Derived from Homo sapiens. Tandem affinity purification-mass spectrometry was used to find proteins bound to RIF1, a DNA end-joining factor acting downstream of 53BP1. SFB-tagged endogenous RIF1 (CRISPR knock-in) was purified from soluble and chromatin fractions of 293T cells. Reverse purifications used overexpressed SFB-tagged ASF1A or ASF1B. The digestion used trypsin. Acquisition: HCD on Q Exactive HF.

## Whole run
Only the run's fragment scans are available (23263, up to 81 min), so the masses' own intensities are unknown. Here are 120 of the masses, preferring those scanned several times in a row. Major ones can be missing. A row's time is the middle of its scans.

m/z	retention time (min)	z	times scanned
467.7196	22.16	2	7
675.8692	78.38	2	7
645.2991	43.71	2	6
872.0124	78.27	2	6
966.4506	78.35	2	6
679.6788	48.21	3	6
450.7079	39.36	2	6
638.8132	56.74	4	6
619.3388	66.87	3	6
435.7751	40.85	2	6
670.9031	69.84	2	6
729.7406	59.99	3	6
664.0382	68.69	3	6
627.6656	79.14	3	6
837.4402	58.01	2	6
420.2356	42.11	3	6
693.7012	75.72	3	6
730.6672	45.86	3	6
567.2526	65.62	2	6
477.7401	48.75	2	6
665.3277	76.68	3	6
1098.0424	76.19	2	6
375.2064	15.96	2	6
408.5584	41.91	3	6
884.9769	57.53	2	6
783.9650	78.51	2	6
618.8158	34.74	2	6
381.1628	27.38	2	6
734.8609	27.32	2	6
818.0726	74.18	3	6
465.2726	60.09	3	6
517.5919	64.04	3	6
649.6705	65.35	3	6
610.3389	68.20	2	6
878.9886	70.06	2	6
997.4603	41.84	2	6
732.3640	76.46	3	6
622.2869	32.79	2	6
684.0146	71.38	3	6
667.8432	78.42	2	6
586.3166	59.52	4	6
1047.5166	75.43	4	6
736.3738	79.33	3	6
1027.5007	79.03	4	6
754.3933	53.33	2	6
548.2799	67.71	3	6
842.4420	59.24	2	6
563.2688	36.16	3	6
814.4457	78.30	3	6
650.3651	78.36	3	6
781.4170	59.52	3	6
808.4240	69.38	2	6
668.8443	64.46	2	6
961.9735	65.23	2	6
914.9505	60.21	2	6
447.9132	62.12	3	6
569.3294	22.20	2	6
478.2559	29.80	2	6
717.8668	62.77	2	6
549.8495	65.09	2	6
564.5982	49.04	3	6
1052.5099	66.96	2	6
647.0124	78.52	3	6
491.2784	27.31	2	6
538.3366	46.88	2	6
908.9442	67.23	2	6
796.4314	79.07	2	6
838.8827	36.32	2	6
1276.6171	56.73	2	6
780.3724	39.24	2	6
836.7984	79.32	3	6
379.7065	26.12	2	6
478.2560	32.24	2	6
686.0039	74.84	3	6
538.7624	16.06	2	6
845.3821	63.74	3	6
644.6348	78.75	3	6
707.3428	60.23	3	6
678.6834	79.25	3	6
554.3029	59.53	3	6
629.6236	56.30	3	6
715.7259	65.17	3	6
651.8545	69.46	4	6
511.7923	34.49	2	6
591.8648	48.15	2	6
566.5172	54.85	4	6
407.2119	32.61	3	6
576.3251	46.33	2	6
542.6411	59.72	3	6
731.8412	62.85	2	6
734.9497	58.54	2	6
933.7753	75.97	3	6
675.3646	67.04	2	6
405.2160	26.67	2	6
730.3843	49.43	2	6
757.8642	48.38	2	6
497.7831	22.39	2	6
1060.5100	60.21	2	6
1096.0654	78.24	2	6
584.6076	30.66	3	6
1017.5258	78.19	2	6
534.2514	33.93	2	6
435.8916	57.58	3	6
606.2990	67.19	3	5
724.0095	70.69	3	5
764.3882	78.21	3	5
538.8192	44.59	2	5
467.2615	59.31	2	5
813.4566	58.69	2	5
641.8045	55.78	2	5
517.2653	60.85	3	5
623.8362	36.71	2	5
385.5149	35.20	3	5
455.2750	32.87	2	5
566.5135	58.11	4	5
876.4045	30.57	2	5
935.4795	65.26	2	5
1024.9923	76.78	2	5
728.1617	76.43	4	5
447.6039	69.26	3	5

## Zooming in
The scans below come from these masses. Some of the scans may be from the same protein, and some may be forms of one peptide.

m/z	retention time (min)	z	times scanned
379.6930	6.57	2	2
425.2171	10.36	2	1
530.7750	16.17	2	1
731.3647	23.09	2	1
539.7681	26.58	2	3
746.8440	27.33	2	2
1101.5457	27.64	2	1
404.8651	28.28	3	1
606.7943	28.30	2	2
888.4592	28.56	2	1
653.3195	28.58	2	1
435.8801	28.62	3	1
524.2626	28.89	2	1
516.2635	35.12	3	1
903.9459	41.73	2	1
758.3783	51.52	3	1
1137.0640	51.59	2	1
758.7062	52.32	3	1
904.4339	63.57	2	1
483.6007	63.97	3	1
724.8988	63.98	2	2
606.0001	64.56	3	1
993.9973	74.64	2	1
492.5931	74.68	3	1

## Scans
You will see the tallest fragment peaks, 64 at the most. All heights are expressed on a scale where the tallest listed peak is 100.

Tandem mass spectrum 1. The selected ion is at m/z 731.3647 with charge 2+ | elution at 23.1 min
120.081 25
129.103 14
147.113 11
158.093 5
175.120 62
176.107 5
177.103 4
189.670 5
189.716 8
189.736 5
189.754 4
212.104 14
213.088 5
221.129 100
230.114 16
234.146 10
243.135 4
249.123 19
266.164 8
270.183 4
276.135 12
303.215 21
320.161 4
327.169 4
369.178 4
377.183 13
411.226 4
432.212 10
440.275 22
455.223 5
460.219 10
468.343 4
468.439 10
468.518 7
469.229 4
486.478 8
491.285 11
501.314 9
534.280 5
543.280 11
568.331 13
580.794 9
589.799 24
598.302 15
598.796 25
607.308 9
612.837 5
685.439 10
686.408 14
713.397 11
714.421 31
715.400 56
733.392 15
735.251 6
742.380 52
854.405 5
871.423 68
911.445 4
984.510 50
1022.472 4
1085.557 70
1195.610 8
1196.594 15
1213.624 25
Matched peaks: 221.129 -> a2, 1085.557 -> y8, 871.423 -> y6, 175.120 -> y1, 742.380 -> y5, 984.510 -> y7, 120.081 -> F immonium, 1213.624 -> y9, 598.796 -> y9-17^2, 440.275 -> y3, 303.215 -> y2, 249.123 -> b2, 230.114 -> int QT, 598.302 -> y9-18^2, 1196.594 -> y9-17, 212.104 -> int QT-18, 568.331 -> y4, 377.183 -> b3, 276.135 -> int FQ, 543.280 -> y8^2, 460.219 -> b4-18, 607.308 -> y9^2, 1195.610 -> y9-18, 266.164 -> int HK, 158.093 -> y1-17, 854.405 -> y6-17, 534.280 -> y8-18^2, 243.135 -> int LE, 1022.472 -> b8
Proposed peptides:
* TFQTLEC[+71.0371]QHKR (confidence 90%)
Protein: Telomere-associated protein RIF1 (RIF1, Q5UIP0)

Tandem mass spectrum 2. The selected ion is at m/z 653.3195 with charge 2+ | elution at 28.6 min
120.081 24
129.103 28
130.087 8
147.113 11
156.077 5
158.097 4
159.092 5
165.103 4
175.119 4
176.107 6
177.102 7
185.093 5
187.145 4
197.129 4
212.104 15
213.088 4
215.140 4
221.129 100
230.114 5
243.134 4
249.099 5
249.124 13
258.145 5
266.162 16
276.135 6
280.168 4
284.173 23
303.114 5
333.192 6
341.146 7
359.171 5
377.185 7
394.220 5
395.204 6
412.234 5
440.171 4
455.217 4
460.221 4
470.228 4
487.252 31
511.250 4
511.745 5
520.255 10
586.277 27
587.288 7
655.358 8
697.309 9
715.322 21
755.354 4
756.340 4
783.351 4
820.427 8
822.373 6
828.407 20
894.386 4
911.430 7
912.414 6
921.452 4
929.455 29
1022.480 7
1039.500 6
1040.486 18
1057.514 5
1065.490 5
Relative to scan 1, the neutral mass is about 156.09 Da lighter. Recurring here: scan 1's b2 and b3. Shifted by that mass: that scan's y4 to 412.234 (y3 here), y5 to 586.277 (y4 here), y6 to 715.322 (y5 here), y7 to 828.407 (y6 here), y8 to 929.455 (y7 here).
Matched peaks: 221.129 -> a2, 929.455 -> y7, 129.103 -> y1-18, 586.277 -> y4, 120.081 -> F immonium, 284.173 -> y2, 715.322 -> y5, 828.407 -> y6, 1040.486 -> y8-17, 266.162 -> y2-18, 212.104 -> int QT-18, 249.124 -> b2, 147.113 -> y1, 520.255 -> y8-18^2, 697.309 -> y5-18, 130.087 -> y1-17, 377.185 -> b3, 276.135 -> int FQ, 395.204 -> y3-17, 1039.500 -> y8-18, 394.220 -> y3-18, 1057.514 -> y8, 303.114 -> int C[+71.0371]Q, 230.114 -> int QT, 412.234 -> y3, 359.171 -> b3-18, 197.129 -> int TL-18, 440.171 -> int C[+71.0371]QH, 460.221 -> b4-18, 215.140 -> int TL, 187.145 -> int TL-28, 243.134 -> int LE
Proposed peptides:
* TFQTLEC[+71.0371]QHK (confidence 90%)
Protein: Telomere-associated protein RIF1 (RIF1, Q5UIP0)

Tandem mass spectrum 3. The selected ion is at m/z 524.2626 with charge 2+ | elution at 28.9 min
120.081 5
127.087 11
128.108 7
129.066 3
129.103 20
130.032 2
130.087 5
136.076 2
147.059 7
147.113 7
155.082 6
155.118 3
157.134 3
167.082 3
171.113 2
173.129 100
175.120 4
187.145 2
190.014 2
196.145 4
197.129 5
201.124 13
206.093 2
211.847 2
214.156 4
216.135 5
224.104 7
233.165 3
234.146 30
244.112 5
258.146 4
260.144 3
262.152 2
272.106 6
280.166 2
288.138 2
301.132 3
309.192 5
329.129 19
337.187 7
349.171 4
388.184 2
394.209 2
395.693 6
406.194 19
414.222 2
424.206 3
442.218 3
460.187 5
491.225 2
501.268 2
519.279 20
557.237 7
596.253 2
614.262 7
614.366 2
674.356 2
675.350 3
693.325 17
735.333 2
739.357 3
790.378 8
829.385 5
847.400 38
Matched peaks: 173.129 -> a2, 847.400 -> y8, 234.146 -> y2, 519.279 -> y5, 129.103 -> y1-18, 329.129 -> int GPC[+71.0371], 406.194 -> y4, 693.325 -> y6, 201.124 -> b2, 127.087 -> int GP-28, 790.378 -> y7, 557.237 -> int PC[+71.0371]LGD, 147.113 -> y1, 337.187 -> b4-18, 155.082 -> int GP, 272.106 -> int PC[+71.0371], 395.693 -> y7^2, 216.135 -> y2-18, 829.385 -> y8-18, 130.087 -> y1-17, 244.112 -> int PC[+71.0371]-28, 460.187 -> int C[+71.0371]LGD, 258.146 -> b3, 349.171 -> y3, 424.206 -> y8^2, 260.144 -> y5^2, 388.184 -> y4-18, 501.268 -> y5-18, 288.138 -> int C[+71.0371]L, 171.113 -> int LG
Proposed peptides:
* TVGPC[+71.0371]LGDSK (confidence 90%)
Protein: Telomere-associated protein RIF1 (RIF1, Q5UIP0)

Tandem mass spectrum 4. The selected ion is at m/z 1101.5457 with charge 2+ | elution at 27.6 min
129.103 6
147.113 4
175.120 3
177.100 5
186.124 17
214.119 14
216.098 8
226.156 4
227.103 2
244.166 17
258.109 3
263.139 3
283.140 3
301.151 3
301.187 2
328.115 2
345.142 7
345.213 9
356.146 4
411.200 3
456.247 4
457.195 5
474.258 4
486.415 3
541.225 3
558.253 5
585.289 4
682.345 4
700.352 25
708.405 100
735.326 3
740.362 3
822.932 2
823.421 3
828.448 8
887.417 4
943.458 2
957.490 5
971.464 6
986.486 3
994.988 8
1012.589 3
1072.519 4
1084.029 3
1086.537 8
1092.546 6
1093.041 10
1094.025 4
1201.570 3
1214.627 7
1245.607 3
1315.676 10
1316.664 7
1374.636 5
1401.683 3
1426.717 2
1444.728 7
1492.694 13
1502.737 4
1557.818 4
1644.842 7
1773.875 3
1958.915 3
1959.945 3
Matched peaks: 700.352 -> y6, 244.166 -> y2, 186.124 -> a2, 214.119 -> b2, 1093.041 -> precursor-17^2, 1315.676 -> y11, 345.213 -> y3, 994.988 -> y17^2, 1086.537 -> y9, 828.448 -> y7, 216.098 -> int SQ, 1444.728 -> y12, 1644.842 -> y14, 345.142 -> int SQE, 1214.627 -> y10, 971.464 -> b17-17^2, 129.103 -> y1-18, 1092.546 -> precursor-18^2, 957.490 -> y8, 558.253 -> b5, 457.195 -> int PEET, 1374.636 -> b12, 226.156 -> y2-18, 147.113 -> y1, 887.417 -> b8, 585.289 -> y5-18, 1557.818 -> y13, 1502.737 -> b13, 456.247 -> y4-18, 356.146 -> int PEE, 682.345 -> y6-18, 474.258 -> y4, 1245.607 -> b11, 740.362 -> b7-18, 986.486 -> y17-17^2, 283.140 -> b3-18, 258.109 -> int QE, 1958.915 -> b17, 301.151 -> b3, 411.200 -> b4-18, 1773.875 -> y15, 541.225 -> b5-17, 1426.717 -> y12-18, 227.103 -> int PE, 822.932 -> y14^2
Proposed peptides:
* NVSQESLETKEEKPEETPK (confidence 99%)
Protein: Telomere-associated protein RIF1 (RIF1, Q5UIP0)

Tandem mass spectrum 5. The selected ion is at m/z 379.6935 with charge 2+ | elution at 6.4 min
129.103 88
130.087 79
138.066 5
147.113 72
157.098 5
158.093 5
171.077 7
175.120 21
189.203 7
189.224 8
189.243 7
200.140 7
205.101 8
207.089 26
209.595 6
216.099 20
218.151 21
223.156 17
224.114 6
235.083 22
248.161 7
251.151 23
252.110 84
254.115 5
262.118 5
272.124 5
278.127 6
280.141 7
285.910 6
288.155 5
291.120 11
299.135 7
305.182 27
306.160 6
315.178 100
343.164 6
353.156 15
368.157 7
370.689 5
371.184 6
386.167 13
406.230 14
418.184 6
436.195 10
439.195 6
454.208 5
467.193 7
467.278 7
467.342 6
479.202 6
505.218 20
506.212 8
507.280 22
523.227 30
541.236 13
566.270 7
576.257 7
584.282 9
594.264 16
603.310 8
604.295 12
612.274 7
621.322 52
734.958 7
Matched peaks: 129.103 -> y1-18, 252.110 -> b2, 130.087 -> y1-17, 147.113 -> y1, 621.322 -> y6, 523.227 -> b5-18, 305.182 -> y3, 507.280 -> y5, 235.083 -> b2-17, 218.151 -> y2, 216.099 -> int NT, 594.264 -> b6-18, 353.156 -> b3, 406.230 -> y4, 541.236 -> b5, 604.295 -> y6-17, 436.195 -> b4-18, 584.282 -> a6, 603.310 -> y6-18, 612.274 -> b6, 200.140 -> y2-18, 224.114 -> a2, 371.184 -> precursor-17^2, 370.689 -> precursor-18^2, 454.208 -> b4, 288.155 -> y3-17, 262.118 -> b5-18^2
Proposed peptides:
* HNTTSAK (confidence 99%)
Protein: Telomere-associated protein RIF1 (RIF1, Q5UIP0)

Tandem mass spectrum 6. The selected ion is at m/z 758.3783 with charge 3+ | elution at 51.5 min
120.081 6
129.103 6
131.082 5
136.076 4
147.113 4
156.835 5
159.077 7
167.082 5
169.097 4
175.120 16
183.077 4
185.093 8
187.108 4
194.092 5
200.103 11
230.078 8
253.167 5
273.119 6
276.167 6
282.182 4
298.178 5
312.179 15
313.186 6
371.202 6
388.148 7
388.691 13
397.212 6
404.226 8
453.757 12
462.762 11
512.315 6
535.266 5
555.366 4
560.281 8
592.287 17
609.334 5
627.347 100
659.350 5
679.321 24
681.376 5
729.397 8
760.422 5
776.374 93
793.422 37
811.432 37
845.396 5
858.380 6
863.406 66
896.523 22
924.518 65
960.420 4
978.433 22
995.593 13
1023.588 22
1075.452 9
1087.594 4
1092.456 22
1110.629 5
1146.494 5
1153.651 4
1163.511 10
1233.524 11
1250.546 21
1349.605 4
Matched peaks: 627.347 -> b5, 776.374 -> y7, 863.406 -> y8, 924.518 -> b8, 811.432 -> b7, 793.422 -> b7-18, 679.321 -> y6, 1023.588 -> b9, 978.433 -> y9, 896.523 -> a8, 1250.546 -> y12, 592.287 -> y5, 175.120 -> y1, 995.593 -> a9, 388.691 -> y7^2, 453.757 -> b8-18^2, 462.762 -> b8^2, 1233.524 -> y12-17, 1163.511 -> y11, 1075.452 -> y10-17, 404.226 -> y3, 230.078 -> int ND, 185.093 -> int PS, 388.148 -> int SAND, 159.077 -> int SA, 397.212 -> b7-18^2, 276.167 -> y2, 512.315 -> b4, 273.119 -> int SAN, 1146.494 -> y11-17, 535.266 -> y4, 167.082 -> int PS-18, 131.082 -> int SA-28, 253.167 -> b2-17, 845.396 -> y8-18, 298.178 -> int PSL, 609.334 -> b5-18, 960.420 -> y9-18, 1349.605 -> y13, 169.097 -> int VS-18, 187.108 -> int VS
Proposed peptides:
* LRELDPSLVSANDSPSGMQTR (confidence 99%)
Protein: Telomere-associated protein RIF1 (RIF1, Q5UIP0)

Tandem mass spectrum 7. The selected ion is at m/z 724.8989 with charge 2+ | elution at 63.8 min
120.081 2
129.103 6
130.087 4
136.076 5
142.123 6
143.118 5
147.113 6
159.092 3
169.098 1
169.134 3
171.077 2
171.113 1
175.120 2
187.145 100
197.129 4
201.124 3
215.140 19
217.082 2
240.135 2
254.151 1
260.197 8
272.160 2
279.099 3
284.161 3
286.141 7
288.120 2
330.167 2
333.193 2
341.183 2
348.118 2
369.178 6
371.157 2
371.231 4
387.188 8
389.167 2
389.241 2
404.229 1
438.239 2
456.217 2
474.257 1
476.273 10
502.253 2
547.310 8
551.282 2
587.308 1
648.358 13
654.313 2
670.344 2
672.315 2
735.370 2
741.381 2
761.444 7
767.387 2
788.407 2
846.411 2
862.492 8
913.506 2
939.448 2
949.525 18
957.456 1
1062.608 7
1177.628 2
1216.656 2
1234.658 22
Matched peaks: 187.145 -> a2, 1234.658 -> y12, 215.140 -> b2, 949.525 -> y9, 648.358 -> y6, 476.273 -> y4, 862.492 -> y8, 547.310 -> y5, 387.188 -> b4, 260.197 -> y2, 761.444 -> y7, 286.141 -> int IGD, 1062.608 -> y10, 129.103 -> y1-18, 147.113 -> y1, 369.178 -> b4-18, 143.118 -> int IG-28, 371.231 -> y3-18, 197.129 -> b2-18, 130.087 -> y1-17, 201.124 -> int LS, 1177.628 -> y11, 272.160 -> b3, 1216.656 -> y12-18, 217.082 -> int SE, 389.167 -> int TASE, 288.120 -> int ASE, 389.241 -> y3, 670.344 -> b7-18, 330.167 -> int SEI, 171.113 -> int IG, 587.308 -> b6, 254.151 -> b3-18
Proposed peptides:
* TIGDLSTLTASEIK (confidence 99%)
Protein: Telomere-associated protein RIF1 (RIF1, Q5UIP0)

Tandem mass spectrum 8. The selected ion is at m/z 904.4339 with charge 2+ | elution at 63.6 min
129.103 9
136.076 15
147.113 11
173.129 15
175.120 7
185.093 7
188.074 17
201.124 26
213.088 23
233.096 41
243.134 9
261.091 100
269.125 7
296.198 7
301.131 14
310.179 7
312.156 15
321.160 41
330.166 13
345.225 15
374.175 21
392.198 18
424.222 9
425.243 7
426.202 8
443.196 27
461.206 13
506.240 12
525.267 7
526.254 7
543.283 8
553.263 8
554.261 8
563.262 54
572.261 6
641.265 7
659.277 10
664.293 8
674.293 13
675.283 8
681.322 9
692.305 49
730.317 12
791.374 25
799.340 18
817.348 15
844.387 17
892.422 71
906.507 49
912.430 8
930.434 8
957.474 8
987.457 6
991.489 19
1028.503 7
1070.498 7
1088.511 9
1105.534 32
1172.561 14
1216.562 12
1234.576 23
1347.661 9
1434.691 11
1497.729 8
Matched peaks: 261.091 -> b2, 892.422 -> y8, 563.262 -> y5, 692.305 -> y6, 233.096 -> a2, 321.160 -> y2, 1105.534 -> y10, 443.196 -> b4-18, 201.124 -> int LS, 791.374 -> y7, 1234.576 -> y11, 374.175 -> b3, 991.489 -> y9, 392.198 -> y3, 312.156 -> int ELS-18, 173.129 -> int LS-28, 674.293 -> y6-18, 330.166 -> int ELS, 461.206 -> b4, 1216.562 -> y11-18, 506.240 -> y4, 147.113 -> y1, 1434.691 -> y13, 243.134 -> int EL, 129.103 -> y1-18, 1088.511 -> y10-17, 1347.661 -> y12, 675.283 -> y6-17
Proposed peptides:
* MELSLENVTVEGNAC[+71.0371]K (confidence 90%)
Protein: Telomere-associated protein RIF1 (RIF1, Q5UIP0)

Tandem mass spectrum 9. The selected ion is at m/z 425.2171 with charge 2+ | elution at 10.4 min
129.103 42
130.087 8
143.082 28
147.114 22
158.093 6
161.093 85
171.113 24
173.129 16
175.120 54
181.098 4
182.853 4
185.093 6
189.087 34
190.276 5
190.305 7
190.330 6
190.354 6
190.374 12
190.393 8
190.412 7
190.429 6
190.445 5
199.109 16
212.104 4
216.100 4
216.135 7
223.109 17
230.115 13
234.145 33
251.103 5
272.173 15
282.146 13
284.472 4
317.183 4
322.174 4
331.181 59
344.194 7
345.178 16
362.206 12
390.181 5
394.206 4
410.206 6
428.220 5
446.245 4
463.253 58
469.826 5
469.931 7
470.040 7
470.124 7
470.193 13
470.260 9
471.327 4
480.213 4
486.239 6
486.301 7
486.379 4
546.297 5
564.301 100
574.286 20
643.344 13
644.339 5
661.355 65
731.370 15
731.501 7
Matched peaks: 564.301 -> y5, 161.093 -> a2, 661.355 -> y6, 331.181 -> y6^2, 463.253 -> y4, 129.103 -> y1-18, 189.087 -> b2, 234.145 -> y2, 171.113 -> int PT-28, 147.114 -> y1, 199.109 -> int PT, 345.178 -> y3-17, 643.344 -> y6-18, 230.115 -> int TQ, 362.206 -> y3, 130.087 -> y1-17, 216.135 -> y2-18, 344.194 -> y3-18, 185.093 -> int SP, 546.297 -> y5-18, 322.174 -> y6-18^2, 212.104 -> int TQ-18, 216.100 -> int QS, 181.098 -> int PT-18
Proposed peptides:
* TSPTTQSK (confidence 90%)
Protein: Telomere-associated protein RIF1 (RIF1, Q5UIP0)

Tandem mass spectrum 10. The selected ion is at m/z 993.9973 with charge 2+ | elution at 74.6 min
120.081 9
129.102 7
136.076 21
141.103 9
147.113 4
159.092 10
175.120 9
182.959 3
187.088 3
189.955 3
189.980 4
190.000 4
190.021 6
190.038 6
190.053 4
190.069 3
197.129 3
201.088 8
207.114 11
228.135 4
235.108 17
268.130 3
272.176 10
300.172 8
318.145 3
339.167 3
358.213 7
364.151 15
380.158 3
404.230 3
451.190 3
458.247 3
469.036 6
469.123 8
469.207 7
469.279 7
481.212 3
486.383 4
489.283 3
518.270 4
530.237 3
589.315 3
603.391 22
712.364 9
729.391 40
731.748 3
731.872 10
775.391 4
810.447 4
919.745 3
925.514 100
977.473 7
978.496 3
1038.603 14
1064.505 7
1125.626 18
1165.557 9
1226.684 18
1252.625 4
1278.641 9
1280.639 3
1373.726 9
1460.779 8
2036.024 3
Matched peaks: 925.514 -> y8, 729.391 -> y6, 136.076 -> Y immonium, 1226.684 -> y11, 1125.626 -> y10, 235.108 -> b2, 364.151 -> b3, 1038.603 -> y9, 207.114 -> a2, 175.120 -> y1, 120.081 -> F immonium, 712.364 -> y6-17, 1460.779 -> y13, 201.088 -> int AE, 810.447 -> y7-18, 228.135 -> int NL, 489.283 -> y4, 197.129 -> int PV
Proposed peptides:
* YAEYSFTSLPVPE[Methyl]SNLR (confidence 85%)
Protein: Telomere-associated protein RIF1 (RIF1, Q5UIP0)

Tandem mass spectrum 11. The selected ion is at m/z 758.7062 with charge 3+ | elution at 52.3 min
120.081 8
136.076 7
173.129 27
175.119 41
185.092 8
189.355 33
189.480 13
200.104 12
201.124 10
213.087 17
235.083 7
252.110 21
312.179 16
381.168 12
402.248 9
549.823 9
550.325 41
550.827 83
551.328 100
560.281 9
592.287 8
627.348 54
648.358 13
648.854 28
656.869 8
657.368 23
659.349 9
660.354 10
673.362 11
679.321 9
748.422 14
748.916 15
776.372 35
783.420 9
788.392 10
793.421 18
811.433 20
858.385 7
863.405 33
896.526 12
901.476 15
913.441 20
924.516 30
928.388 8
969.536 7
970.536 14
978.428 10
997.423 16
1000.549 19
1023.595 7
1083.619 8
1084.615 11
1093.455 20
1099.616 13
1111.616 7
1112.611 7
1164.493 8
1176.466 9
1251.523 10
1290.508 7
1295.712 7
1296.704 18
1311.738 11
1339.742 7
Compared with scan 6, this peptide measures about 0.98 Da heavier. The peaks in common include that scan's b8, b9, y1, y5, y6, y7, y8 and y9. Moved by the same mass: that scan's y11 to 1164.493, y12 to 1251.523.
Matched peaks: 627.348 -> b5, 175.119 -> y1, 776.372 -> y7, 863.405 -> y8, 924.516 -> b8, 811.433 -> b7, 1093.455 -> y10, 793.421 -> b7-18, 896.526 -> a8, 1251.523 -> y12, 978.428 -> y9, 679.321 -> y6, 1164.493 -> y11, 592.287 -> y5, 1023.595 -> b9
Proposed peptides:
* LRELDPSLVSAN[Deamidated]DSPSGMQTR (confidence 98%)
Protein: Telomere-associated protein RIF1 (RIF1, Q5UIP0)

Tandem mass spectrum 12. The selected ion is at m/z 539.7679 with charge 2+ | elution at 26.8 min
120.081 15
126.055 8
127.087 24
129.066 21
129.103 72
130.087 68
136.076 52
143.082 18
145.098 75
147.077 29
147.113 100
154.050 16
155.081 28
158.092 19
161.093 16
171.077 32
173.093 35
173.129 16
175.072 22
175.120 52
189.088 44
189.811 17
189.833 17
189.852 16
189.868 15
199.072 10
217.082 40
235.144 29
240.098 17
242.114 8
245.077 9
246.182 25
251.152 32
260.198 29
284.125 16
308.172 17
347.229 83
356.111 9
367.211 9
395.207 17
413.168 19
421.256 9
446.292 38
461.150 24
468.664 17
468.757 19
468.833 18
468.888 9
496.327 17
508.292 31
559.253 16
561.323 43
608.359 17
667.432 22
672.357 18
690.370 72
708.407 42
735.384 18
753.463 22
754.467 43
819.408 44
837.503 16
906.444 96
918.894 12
Matched peaks: 147.113 -> y1, 906.444 -> y8, 347.229 -> y3, 145.098 -> a2, 129.103 -> y1-18, 690.370 -> y6, 130.087 -> y1-17, 819.408 -> y7, 561.323 -> y5, 173.093 -> b2, 260.198 -> y2, 155.081 -> b2-18, 461.150 -> int SEED, 672.357 -> y6-18, 242.114 -> b3-18
Proposed peptides:
* ATSEEDVSIK (confidence 99%)
Protein: Telomere-associated protein RIF1 (RIF1, Q5UIP0)

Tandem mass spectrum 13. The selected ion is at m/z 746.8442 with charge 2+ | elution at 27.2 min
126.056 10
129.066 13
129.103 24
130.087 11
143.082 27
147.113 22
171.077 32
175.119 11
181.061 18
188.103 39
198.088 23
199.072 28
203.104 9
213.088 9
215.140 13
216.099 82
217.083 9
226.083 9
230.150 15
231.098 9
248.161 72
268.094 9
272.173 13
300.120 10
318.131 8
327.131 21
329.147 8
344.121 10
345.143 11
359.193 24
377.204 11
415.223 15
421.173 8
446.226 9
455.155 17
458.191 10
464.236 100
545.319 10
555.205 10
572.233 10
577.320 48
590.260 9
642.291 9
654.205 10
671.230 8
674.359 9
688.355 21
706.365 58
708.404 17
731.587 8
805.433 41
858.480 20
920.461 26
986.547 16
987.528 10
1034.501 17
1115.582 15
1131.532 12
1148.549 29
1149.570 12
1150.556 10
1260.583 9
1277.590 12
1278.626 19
Matched peaks: 464.236 -> y4, 216.099 -> b2, 248.161 -> y2, 706.365 -> y6, 577.320 -> y5, 805.433 -> y7, 188.103 -> a2, 1148.549 -> y10, 199.072 -> b2-17, 920.461 -> y8, 359.193 -> y3-18, 129.103 -> y1-18, 198.088 -> b2-18, 147.113 -> y1, 327.131 -> b3-18, 688.355 -> y6-18, 1034.501 -> y9, 230.150 -> y2-18, 1277.590 -> y11, 377.204 -> y3, 130.087 -> y1-17, 345.143 -> b3, 300.120 -> int SET-18, 344.121 -> int NND, 458.191 -> int NDVE, 446.226 -> y4-18, 213.088 -> int TE-18, 203.104 -> int TE-28, 217.083 -> int SE, 231.098 -> int TE, 329.147 -> int NDV, 318.131 -> int SET, 671.230 -> b6-17
Proposed peptides:
* NTENNDVEISETK (confidence 99%)
Protein: Telomere-associated protein RIF1 (RIF1, Q5UIP0)
Another precursor seems to contribute: SQYEQLAEQNRK (2+, m/z 747.37): 545.319 -> y4, 674.359 -> y5, 858.480 -> y7, 986.547 -> y8, 1115.582 -> y9

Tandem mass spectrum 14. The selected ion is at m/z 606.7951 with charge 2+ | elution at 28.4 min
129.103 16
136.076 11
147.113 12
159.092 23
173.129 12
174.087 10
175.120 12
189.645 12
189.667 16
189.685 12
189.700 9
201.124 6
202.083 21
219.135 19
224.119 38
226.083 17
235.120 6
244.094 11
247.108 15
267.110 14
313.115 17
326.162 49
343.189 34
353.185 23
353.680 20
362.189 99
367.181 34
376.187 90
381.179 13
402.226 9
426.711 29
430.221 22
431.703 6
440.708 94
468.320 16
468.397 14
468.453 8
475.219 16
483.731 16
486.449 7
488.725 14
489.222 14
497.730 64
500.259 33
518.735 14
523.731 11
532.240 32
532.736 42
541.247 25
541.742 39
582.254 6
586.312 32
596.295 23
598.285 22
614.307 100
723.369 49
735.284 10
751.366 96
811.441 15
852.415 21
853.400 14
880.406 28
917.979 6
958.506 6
Matched peaks: 614.307 -> b5, 751.366 -> b6, 440.708 -> b7^2, 376.187 -> b6^2, 497.730 -> b8^2, 723.369 -> a6, 326.162 -> b2-17, 532.736 -> b9-17^2, 367.181 -> b6-18^2, 343.189 -> b2, 532.240 -> b9-18^2, 586.312 -> a5, 880.406 -> b7, 541.247 -> b9^2, 159.092 -> W immonium, 596.295 -> b5-18, 430.221 -> b3, 598.285 -> precursor-17^2, 202.083 -> int NS, 852.415 -> a7, 219.135 -> y2, 226.083 -> int EN-18, 489.222 -> b8-17^2, 267.110 -> int HE, 488.725 -> b8-18^2, 244.094 -> int EN, 174.087 -> int NS-28, 402.226 -> a3, 201.124 -> y2-18, 582.254 -> y5-17, 431.703 -> b7-18^2
Proposed peptides:
* WRSPSHENSI (confidence 99%)
Protein: Telomere-associated protein RIF1 (RIF1, Q5UIP0)

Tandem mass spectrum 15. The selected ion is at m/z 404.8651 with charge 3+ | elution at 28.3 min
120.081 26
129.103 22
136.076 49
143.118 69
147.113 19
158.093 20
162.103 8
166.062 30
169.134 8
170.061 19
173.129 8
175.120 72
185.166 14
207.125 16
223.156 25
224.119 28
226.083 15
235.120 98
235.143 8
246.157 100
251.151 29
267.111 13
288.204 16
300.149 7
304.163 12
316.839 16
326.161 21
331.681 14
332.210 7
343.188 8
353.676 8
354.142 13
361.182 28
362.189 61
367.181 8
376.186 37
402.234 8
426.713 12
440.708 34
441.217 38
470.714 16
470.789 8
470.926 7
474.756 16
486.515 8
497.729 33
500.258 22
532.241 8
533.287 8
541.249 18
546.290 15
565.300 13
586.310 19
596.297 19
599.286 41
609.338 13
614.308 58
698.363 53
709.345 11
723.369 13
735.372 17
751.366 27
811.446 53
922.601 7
Same neutral mass as scan 14, in a different charge state and at about the same time. Recurring here: scan 14's b2, b5, b6, b6^2, b7^2, b8^2 and b9^2.
Matched peaks: 614.308 -> b5, 599.286 -> y5, 376.186 -> b6^2, 440.708 -> b7^2, 497.729 -> b8^2, 751.366 -> b6, 326.161 -> b2-17, 596.297 -> b5-18, 586.310 -> a5, 541.249 -> b9^2, 354.142 -> int SHE, 723.369 -> a6, 343.188 -> b2, 367.181 -> b6-18^2, 532.241 -> b9-18^2
Proposed peptides:
* WRSPSHENSI (confidence 99%)
Protein: Telomere-associated protein RIF1 (RIF1, Q5UIP0)

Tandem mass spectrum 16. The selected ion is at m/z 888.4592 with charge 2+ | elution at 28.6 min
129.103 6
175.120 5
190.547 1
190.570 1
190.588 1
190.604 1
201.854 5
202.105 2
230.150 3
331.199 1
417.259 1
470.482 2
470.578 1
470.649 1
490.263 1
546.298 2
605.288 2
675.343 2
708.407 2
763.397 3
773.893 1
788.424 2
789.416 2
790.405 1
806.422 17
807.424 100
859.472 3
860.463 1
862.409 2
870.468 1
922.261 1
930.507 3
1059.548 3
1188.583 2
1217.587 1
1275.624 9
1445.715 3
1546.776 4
Matched peaks: 1275.624 -> y11, 175.120 -> y1, 1546.776 -> y14, 1059.548 -> y9, 1445.715 -> y13, 930.507 -> y8, 859.472 -> y7, 230.150 -> b2, 788.424 -> y6, 675.343 -> y5, 1188.583 -> y10, 546.298 -> y4, 331.199 -> b3, 773.893 -> y14^2, 417.259 -> y3
Proposed peptides:
* TKTGISEEAAIEENKR (confidence 99%)
Protein: Telomere-associated protein RIF1 (RIF1, Q5UIP0)

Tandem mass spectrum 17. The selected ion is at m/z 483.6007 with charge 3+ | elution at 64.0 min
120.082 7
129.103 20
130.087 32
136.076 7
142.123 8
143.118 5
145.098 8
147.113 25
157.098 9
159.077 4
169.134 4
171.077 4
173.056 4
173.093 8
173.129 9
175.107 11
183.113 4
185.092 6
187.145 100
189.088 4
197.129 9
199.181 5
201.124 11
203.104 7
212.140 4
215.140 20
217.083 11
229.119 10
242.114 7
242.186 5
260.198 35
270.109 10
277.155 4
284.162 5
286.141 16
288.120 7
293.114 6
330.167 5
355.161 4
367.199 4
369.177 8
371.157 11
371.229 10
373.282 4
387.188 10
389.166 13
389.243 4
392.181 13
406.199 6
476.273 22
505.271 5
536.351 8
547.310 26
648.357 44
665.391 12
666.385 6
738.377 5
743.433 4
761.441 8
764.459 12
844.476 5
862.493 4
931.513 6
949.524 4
Same neutral mass as scan 7, at another charge and at about the same time. The peaks in common include that scan's y2, y3, y4, y5, y6, y7, y8 and y9.
Matched peaks: 187.145 -> a2, 648.357 -> y6, 260.198 -> y2, 130.087 -> y1-17, 547.310 -> y5, 147.113 -> y1, 476.273 -> y4, 129.103 -> y1-18, 215.140 -> b2, 286.141 -> int IGD, 389.166 -> int TASE, 217.083 -> int SE, 201.124 -> int LS, 371.229 -> y3-18, 229.119 -> int DL, 270.109 -> int ASE-18, 387.188 -> b4, 173.129 -> int LS-28, 197.129 -> b2-18, 369.177 -> b4-18, 145.098 -> int TA-28, 761.441 -> y7, 173.093 -> int TA, 288.120 -> int ASE, 931.513 -> y9-18, 330.167 -> int SEI, 242.186 -> y2-18, 844.476 -> y8-18, 171.077 -> int ST-18, 159.077 -> int AS, 389.243 -> y3, 183.113 -> int LS-18, 743.433 -> y7-18, 862.493 -> y8, 189.088 -> int ST, 949.524 -> y9, 173.056 -> int GD
Proposed peptides:
* TIGDLSTLTASEIK (confidence 99%)
Protein: Telomere-associated protein RIF1 (RIF1, Q5UIP0)

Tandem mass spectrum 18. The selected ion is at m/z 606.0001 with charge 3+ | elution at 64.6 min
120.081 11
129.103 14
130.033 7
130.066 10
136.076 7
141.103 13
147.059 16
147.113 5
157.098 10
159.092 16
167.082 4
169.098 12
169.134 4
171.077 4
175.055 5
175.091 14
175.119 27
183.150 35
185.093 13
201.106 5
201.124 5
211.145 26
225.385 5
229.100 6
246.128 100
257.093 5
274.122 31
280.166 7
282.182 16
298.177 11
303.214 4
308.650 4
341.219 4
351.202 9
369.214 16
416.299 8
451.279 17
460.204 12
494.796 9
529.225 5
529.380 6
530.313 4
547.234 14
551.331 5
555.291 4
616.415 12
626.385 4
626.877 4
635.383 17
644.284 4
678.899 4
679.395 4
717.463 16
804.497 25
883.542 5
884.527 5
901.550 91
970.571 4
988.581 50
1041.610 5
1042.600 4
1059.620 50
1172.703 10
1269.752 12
Matched peaks: 246.128 -> a2, 901.550 -> y8, 1059.620 -> y10, 988.581 -> y9, 183.150 -> int PL-28, 274.122 -> b2, 175.119 -> y1, 211.145 -> int PL, 804.497 -> y7, 451.279 -> y8^2, 635.383 -> y12^2, 147.059 -> a1, 369.214 -> int SPLA, 159.092 -> W immonium, 717.463 -> y6, 282.182 -> int PLA, 547.234 -> b4, 185.093 -> int SP, 1269.752 -> y12, 616.415 -> y5, 460.204 -> b3, 298.177 -> int SPL, 157.098 -> int SP-28, 1172.703 -> y11, 494.796 -> y9^2, 416.299 -> y3, 280.166 -> int SPL-18, 529.380 -> y4, 884.527 -> y8-17, 201.124 -> int SI, 883.542 -> y8-18, 529.225 -> b4-18, 1041.610 -> y10-18, 303.214 -> y2, 1042.600 -> y10-17, 530.313 -> y10^2, 970.571 -> y9-18, 679.395 -> y13^2 isotope, 678.899 -> y13^2, 167.082 -> int SP-18, 644.284 -> b5
Proposed peptides:
* C[+71.0371]VWSPLASPSTSILKR (confidence 90%)
Protein: Telomere-associated protein RIF1 (RIF1, Q5UIP0)

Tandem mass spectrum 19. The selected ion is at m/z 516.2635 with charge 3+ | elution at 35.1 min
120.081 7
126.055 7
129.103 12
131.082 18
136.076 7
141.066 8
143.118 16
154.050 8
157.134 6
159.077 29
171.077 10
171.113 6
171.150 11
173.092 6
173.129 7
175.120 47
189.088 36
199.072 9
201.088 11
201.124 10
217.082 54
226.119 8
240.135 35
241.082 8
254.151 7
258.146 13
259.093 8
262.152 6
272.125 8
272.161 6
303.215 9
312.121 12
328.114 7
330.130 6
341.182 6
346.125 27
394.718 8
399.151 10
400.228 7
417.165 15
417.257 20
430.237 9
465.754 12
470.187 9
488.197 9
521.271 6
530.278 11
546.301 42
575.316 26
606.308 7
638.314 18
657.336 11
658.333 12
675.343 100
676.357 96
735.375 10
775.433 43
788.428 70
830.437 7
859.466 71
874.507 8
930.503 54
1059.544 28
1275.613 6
Compared with scan 16, the neutral mass is about 229.14 Da lighter. Recurring here: that scan's y3, y4, y5, y6, y7, y8, y9 and y11.
Matched peaks: 675.343 -> y5, 859.466 -> y7, 788.428 -> y6, 217.082 -> int SE, 930.503 -> y8, 175.120 -> y1, 546.301 -> y4, 189.088 -> int SE-28, 159.077 -> b2, 1059.544 -> y9, 346.125 -> int SEE, 417.257 -> y3, 638.314 -> y11^2, 131.082 -> a2, 143.118 -> int GI-28, 417.165 -> int SEEA, 465.754 -> y8^2, 312.121 -> int EEA-18, 201.088 -> int EA, 657.336 -> y5-18, 530.278 -> y9^2, 201.124 -> int IS, 430.237 -> y7^2, 199.072 -> int SE-18, 303.215 -> y2, 394.718 -> y6^2, 241.082 -> int EE-18, 259.093 -> int EE, 272.125 -> int EAA, 141.066 -> b2-18, 328.114 -> int SEE-18, 173.129 -> int IS-28, 254.151 -> b3-18, 400.228 -> y3-17, 330.130 -> int EEA, 272.161 -> b3, 341.182 -> b4-18, 521.271 -> y9-18^2, 171.113 -> int GI, 173.092 -> int EA-28, 1275.613 -> y11
Proposed peptides:
* TGISEEAAIEENKR (confidence 99%)
Protein: Telomere-associated protein RIF1 (RIF1, Q5UIP0)
Another precursor seems to contribute: GTVVTGTLER (2+, m/z 516.79): 258.146 -> b3, 575.316 -> y5, 775.433 -> y7, 874.507 -> y8

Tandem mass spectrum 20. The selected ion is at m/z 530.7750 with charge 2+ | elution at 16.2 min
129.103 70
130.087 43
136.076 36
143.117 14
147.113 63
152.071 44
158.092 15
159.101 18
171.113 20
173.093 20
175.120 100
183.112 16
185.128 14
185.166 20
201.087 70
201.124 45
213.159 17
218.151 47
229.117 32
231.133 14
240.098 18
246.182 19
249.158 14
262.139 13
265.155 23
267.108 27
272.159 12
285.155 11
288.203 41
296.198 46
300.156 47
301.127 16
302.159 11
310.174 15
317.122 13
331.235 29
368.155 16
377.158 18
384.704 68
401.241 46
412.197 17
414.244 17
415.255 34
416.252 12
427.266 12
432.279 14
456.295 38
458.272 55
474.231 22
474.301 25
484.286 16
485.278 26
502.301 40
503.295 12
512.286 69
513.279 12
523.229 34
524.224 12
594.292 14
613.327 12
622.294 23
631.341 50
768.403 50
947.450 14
Matched peaks: nothing assigned
Proposed peptides: unknown

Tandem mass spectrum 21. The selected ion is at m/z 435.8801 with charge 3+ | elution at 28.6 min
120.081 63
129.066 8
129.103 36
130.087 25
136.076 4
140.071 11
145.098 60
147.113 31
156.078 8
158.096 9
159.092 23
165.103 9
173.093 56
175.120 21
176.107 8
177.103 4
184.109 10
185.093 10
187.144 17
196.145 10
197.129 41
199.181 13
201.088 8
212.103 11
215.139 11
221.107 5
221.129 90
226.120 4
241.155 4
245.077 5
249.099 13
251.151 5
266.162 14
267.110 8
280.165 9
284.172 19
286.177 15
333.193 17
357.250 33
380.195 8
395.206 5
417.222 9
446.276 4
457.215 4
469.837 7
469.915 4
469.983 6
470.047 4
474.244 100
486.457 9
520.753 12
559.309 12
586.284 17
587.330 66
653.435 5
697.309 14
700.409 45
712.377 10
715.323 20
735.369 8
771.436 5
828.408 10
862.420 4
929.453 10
The same neutral mass as scan 2, in a different charge state and at about the same time. Shared peaks include that scan's y1, y2, y4, y5, y6 and y7.
Matched peaks: 221.129 -> a2, 120.081 -> F immonium, 129.103 -> y1-18, 147.113 -> y1, 130.087 -> y1-17, 715.323 -> y5, 284.172 -> y2, 586.284 -> y4, 697.309 -> y5-18, 266.162 -> y2-18, 520.753 -> y8-17^2, 929.453 -> y7, 828.408 -> y6, 395.206 -> y3-17
Proposed peptides:
* TFQTLEC[+71.0371]QHK (confidence 90%)
Protein: Telomere-associated protein RIF1 (RIF1, Q5UIP0)
Another precursor seems to contribute: TALLGGGQR (2+, m/z 436.75): 173.093 -> b2, 175.120 -> y1, 286.177 -> b3, 417.222 -> y4, 474.244 -> y5, 587.330 -> y6, 700.409 -> y7

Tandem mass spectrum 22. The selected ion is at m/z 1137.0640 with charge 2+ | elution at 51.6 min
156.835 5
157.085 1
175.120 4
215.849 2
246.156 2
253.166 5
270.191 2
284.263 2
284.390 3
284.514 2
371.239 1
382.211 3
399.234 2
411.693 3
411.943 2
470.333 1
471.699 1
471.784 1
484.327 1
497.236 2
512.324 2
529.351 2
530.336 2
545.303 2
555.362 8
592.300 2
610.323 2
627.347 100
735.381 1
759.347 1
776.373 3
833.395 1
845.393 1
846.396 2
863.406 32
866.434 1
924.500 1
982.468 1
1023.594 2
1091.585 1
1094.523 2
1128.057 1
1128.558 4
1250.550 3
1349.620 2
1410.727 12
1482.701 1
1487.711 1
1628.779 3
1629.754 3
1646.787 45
Same neutral mass as scan 6, in a different charge state and at about the same time. Recurring here: scan 6's b4, b5, b9, y1, y7, y8, y12 and y13.
Matched peaks: 627.347 -> b5, 1646.787 -> y16, 863.406 -> y8, 1410.727 -> b13, 253.166 -> b2-17, 1128.558 -> precursor-17^2, 175.120 -> y1, 382.211 -> b3-17, 1629.754 -> y16-17, 776.373 -> y7, 1628.779 -> y16-18, 1250.550 -> y12, 399.234 -> b3, 270.191 -> b2, 610.323 -> b5-17, 1023.594 -> b9, 512.324 -> b4, 1349.620 -> y13, 484.327 -> a4, 759.347 -> y7-17, 1128.057 -> precursor-18^2, 371.239 -> a3, 845.393 -> y8-18
Proposed peptides:
* LRELDPSLVSANDSPSGMQTR (confidence 90%)
Protein: Telomere-associated protein RIF1 (RIF1, Q5UIP0)

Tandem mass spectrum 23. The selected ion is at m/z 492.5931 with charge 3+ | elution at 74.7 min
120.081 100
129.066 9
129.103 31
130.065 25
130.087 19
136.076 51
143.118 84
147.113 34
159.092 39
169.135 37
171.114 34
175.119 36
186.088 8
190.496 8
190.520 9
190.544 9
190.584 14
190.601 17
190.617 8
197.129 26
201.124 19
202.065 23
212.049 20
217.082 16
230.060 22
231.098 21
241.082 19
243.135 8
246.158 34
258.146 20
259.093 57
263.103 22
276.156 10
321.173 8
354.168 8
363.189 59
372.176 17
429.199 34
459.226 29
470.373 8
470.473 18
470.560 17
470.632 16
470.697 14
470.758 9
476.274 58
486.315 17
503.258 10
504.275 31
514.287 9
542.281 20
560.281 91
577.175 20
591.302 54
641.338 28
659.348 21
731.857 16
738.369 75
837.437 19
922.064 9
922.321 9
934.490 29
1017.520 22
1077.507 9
Matched peaks: 120.081 -> F immonium, 143.118 -> a2, 738.369 -> y6, 363.189 -> y3, 476.274 -> y4, 259.093 -> int EE, 591.302 -> y5, 169.135 -> int PV-28, 147.113 -> y1, 429.199 -> b4, 171.114 -> b2, 129.103 -> y1-18, 934.490 -> y8, 459.226 -> int PVFD, 197.129 -> int PV, 263.103 -> int FD, 231.098 -> int EE-28, 258.146 -> y2-18, 542.281 -> b5, 201.124 -> int IS, 241.082 -> int EE-18, 130.087 -> y1-17, 837.437 -> y7, 372.176 -> int LEE, 217.082 -> int SE, 276.156 -> y2, 514.287 -> a5, 354.168 -> int LEE-18, 243.135 -> int LE
Proposed peptides:
* GLEEIPVFDISEK (confidence 99%)
Protein: Telomere-associated protein RIF1 (RIF1, Q5UIP0)

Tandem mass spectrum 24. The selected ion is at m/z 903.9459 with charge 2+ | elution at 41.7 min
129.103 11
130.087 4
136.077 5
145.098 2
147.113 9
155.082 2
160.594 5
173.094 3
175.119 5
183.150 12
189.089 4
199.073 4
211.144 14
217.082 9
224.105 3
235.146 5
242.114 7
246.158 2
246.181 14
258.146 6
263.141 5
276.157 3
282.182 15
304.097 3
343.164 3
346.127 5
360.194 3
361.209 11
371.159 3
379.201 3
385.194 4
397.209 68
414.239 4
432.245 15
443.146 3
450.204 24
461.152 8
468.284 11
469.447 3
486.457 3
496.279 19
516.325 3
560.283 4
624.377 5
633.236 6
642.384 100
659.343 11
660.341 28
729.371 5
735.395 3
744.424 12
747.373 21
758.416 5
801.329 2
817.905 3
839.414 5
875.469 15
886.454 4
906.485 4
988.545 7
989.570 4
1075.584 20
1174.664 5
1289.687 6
Relative to scan 12, this peptide measures about 728.36 Da heavier. Recurring here: that scan's b2 and y1. Shifted by that mass: scan 12's y2 to 988.545 (y8 here), y3 to 1075.584 (y9 here), y5 to 1289.687 (y11 here).
Matched peaks: 660.341 -> y5, 450.204 -> y3, 747.373 -> y6, 1075.584 -> y9, 875.469 -> y7, 129.103 -> y1-18, 147.113 -> y1, 461.152 -> int SEED, 988.545 -> y8, 242.114 -> b3-18, 1289.687 -> y11, 258.146 -> y2-18, 633.236 -> b6, 1174.664 -> y10, 346.127 -> int SEE, 729.371 -> y6-18, 130.087 -> y1-17, 385.194 -> int PIC[+71.0371], 371.159 -> b4-18, 276.157 -> y2, 173.094 -> b2, 817.905 -> y14^2, 801.329 -> b8-18, 145.098 -> a2, 155.082 -> b2-18
Proposed peptides:
* ATSEEDVSIKSPIC[+71.0371]EK (confidence 90%)
Protein: Telomere-associated protein RIF1 (RIF1, Q5UIP0)

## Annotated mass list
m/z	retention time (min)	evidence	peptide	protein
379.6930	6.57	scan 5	HNTTSAK	RIF1
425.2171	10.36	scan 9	TSPTTQSK	RIF1
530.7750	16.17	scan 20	unassigned	-
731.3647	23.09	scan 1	TFQTLEC[+71.0371]QHKR	RIF1
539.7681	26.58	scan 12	ATSEEDVSIK	RIF1
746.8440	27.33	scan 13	NTENNDVEISETK	RIF1
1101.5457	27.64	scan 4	NVSQESLETKEEKPEETPK	RIF1
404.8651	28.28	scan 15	WRSPSHENSI	RIF1
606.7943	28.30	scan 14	WRSPSHENSI	RIF1
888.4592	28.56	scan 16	TKTGISEEAAIEENKR	RIF1
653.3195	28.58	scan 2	TFQTLEC[+71.0371]QHK	RIF1
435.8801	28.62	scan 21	TFQTLEC[+71.0371]QHK	RIF1
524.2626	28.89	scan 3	TVGPC[+71.0371]LGDSK	RIF1
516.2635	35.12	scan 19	TGISEEAAIEENKR	RIF1
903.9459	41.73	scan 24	ATSEEDVSIKSPIC[+71.0371]EK	RIF1
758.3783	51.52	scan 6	LRELDPSLVSANDSPSGMQTR	RIF1
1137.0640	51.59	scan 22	LRELDPSLVSANDSPSGMQTR	RIF1
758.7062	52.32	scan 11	LRELDPSLVSAN[Deamidated]DSPSGMQTR	RIF1
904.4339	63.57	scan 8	MELSLENVTVEGNAC[+71.0371]K	RIF1
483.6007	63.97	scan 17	TIGDLSTLTASEIK	RIF1
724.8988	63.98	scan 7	TIGDLSTLTASEIK	RIF1
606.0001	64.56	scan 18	C[+71.0371]VWSPLASPSTSILKR	RIF1
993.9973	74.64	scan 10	YAEYSFTSLPVPE[Methyl]SNLR	RIF1
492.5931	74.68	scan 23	GLEEIPVFDISEK	RIF1

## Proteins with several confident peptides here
- Scans 1, 2, 3, 4, 5, 6, 7, 8, 9, 10, 11, 12, 13, 14, 15, 16, 17, 18, 19, 21, 22, 23 and 24: 18 peptides of Telomere-associated protein RIF1 (RIF1, Q5UIP0). These scans cover residues 1606-1621, 1659-1675, 1712-1722, 1751-1763, 1861-1905, 1933-1948, 2148-2184, 2242-2256, 2329-2342, 2370-2382 and 2463-2472 of its 2472 residues.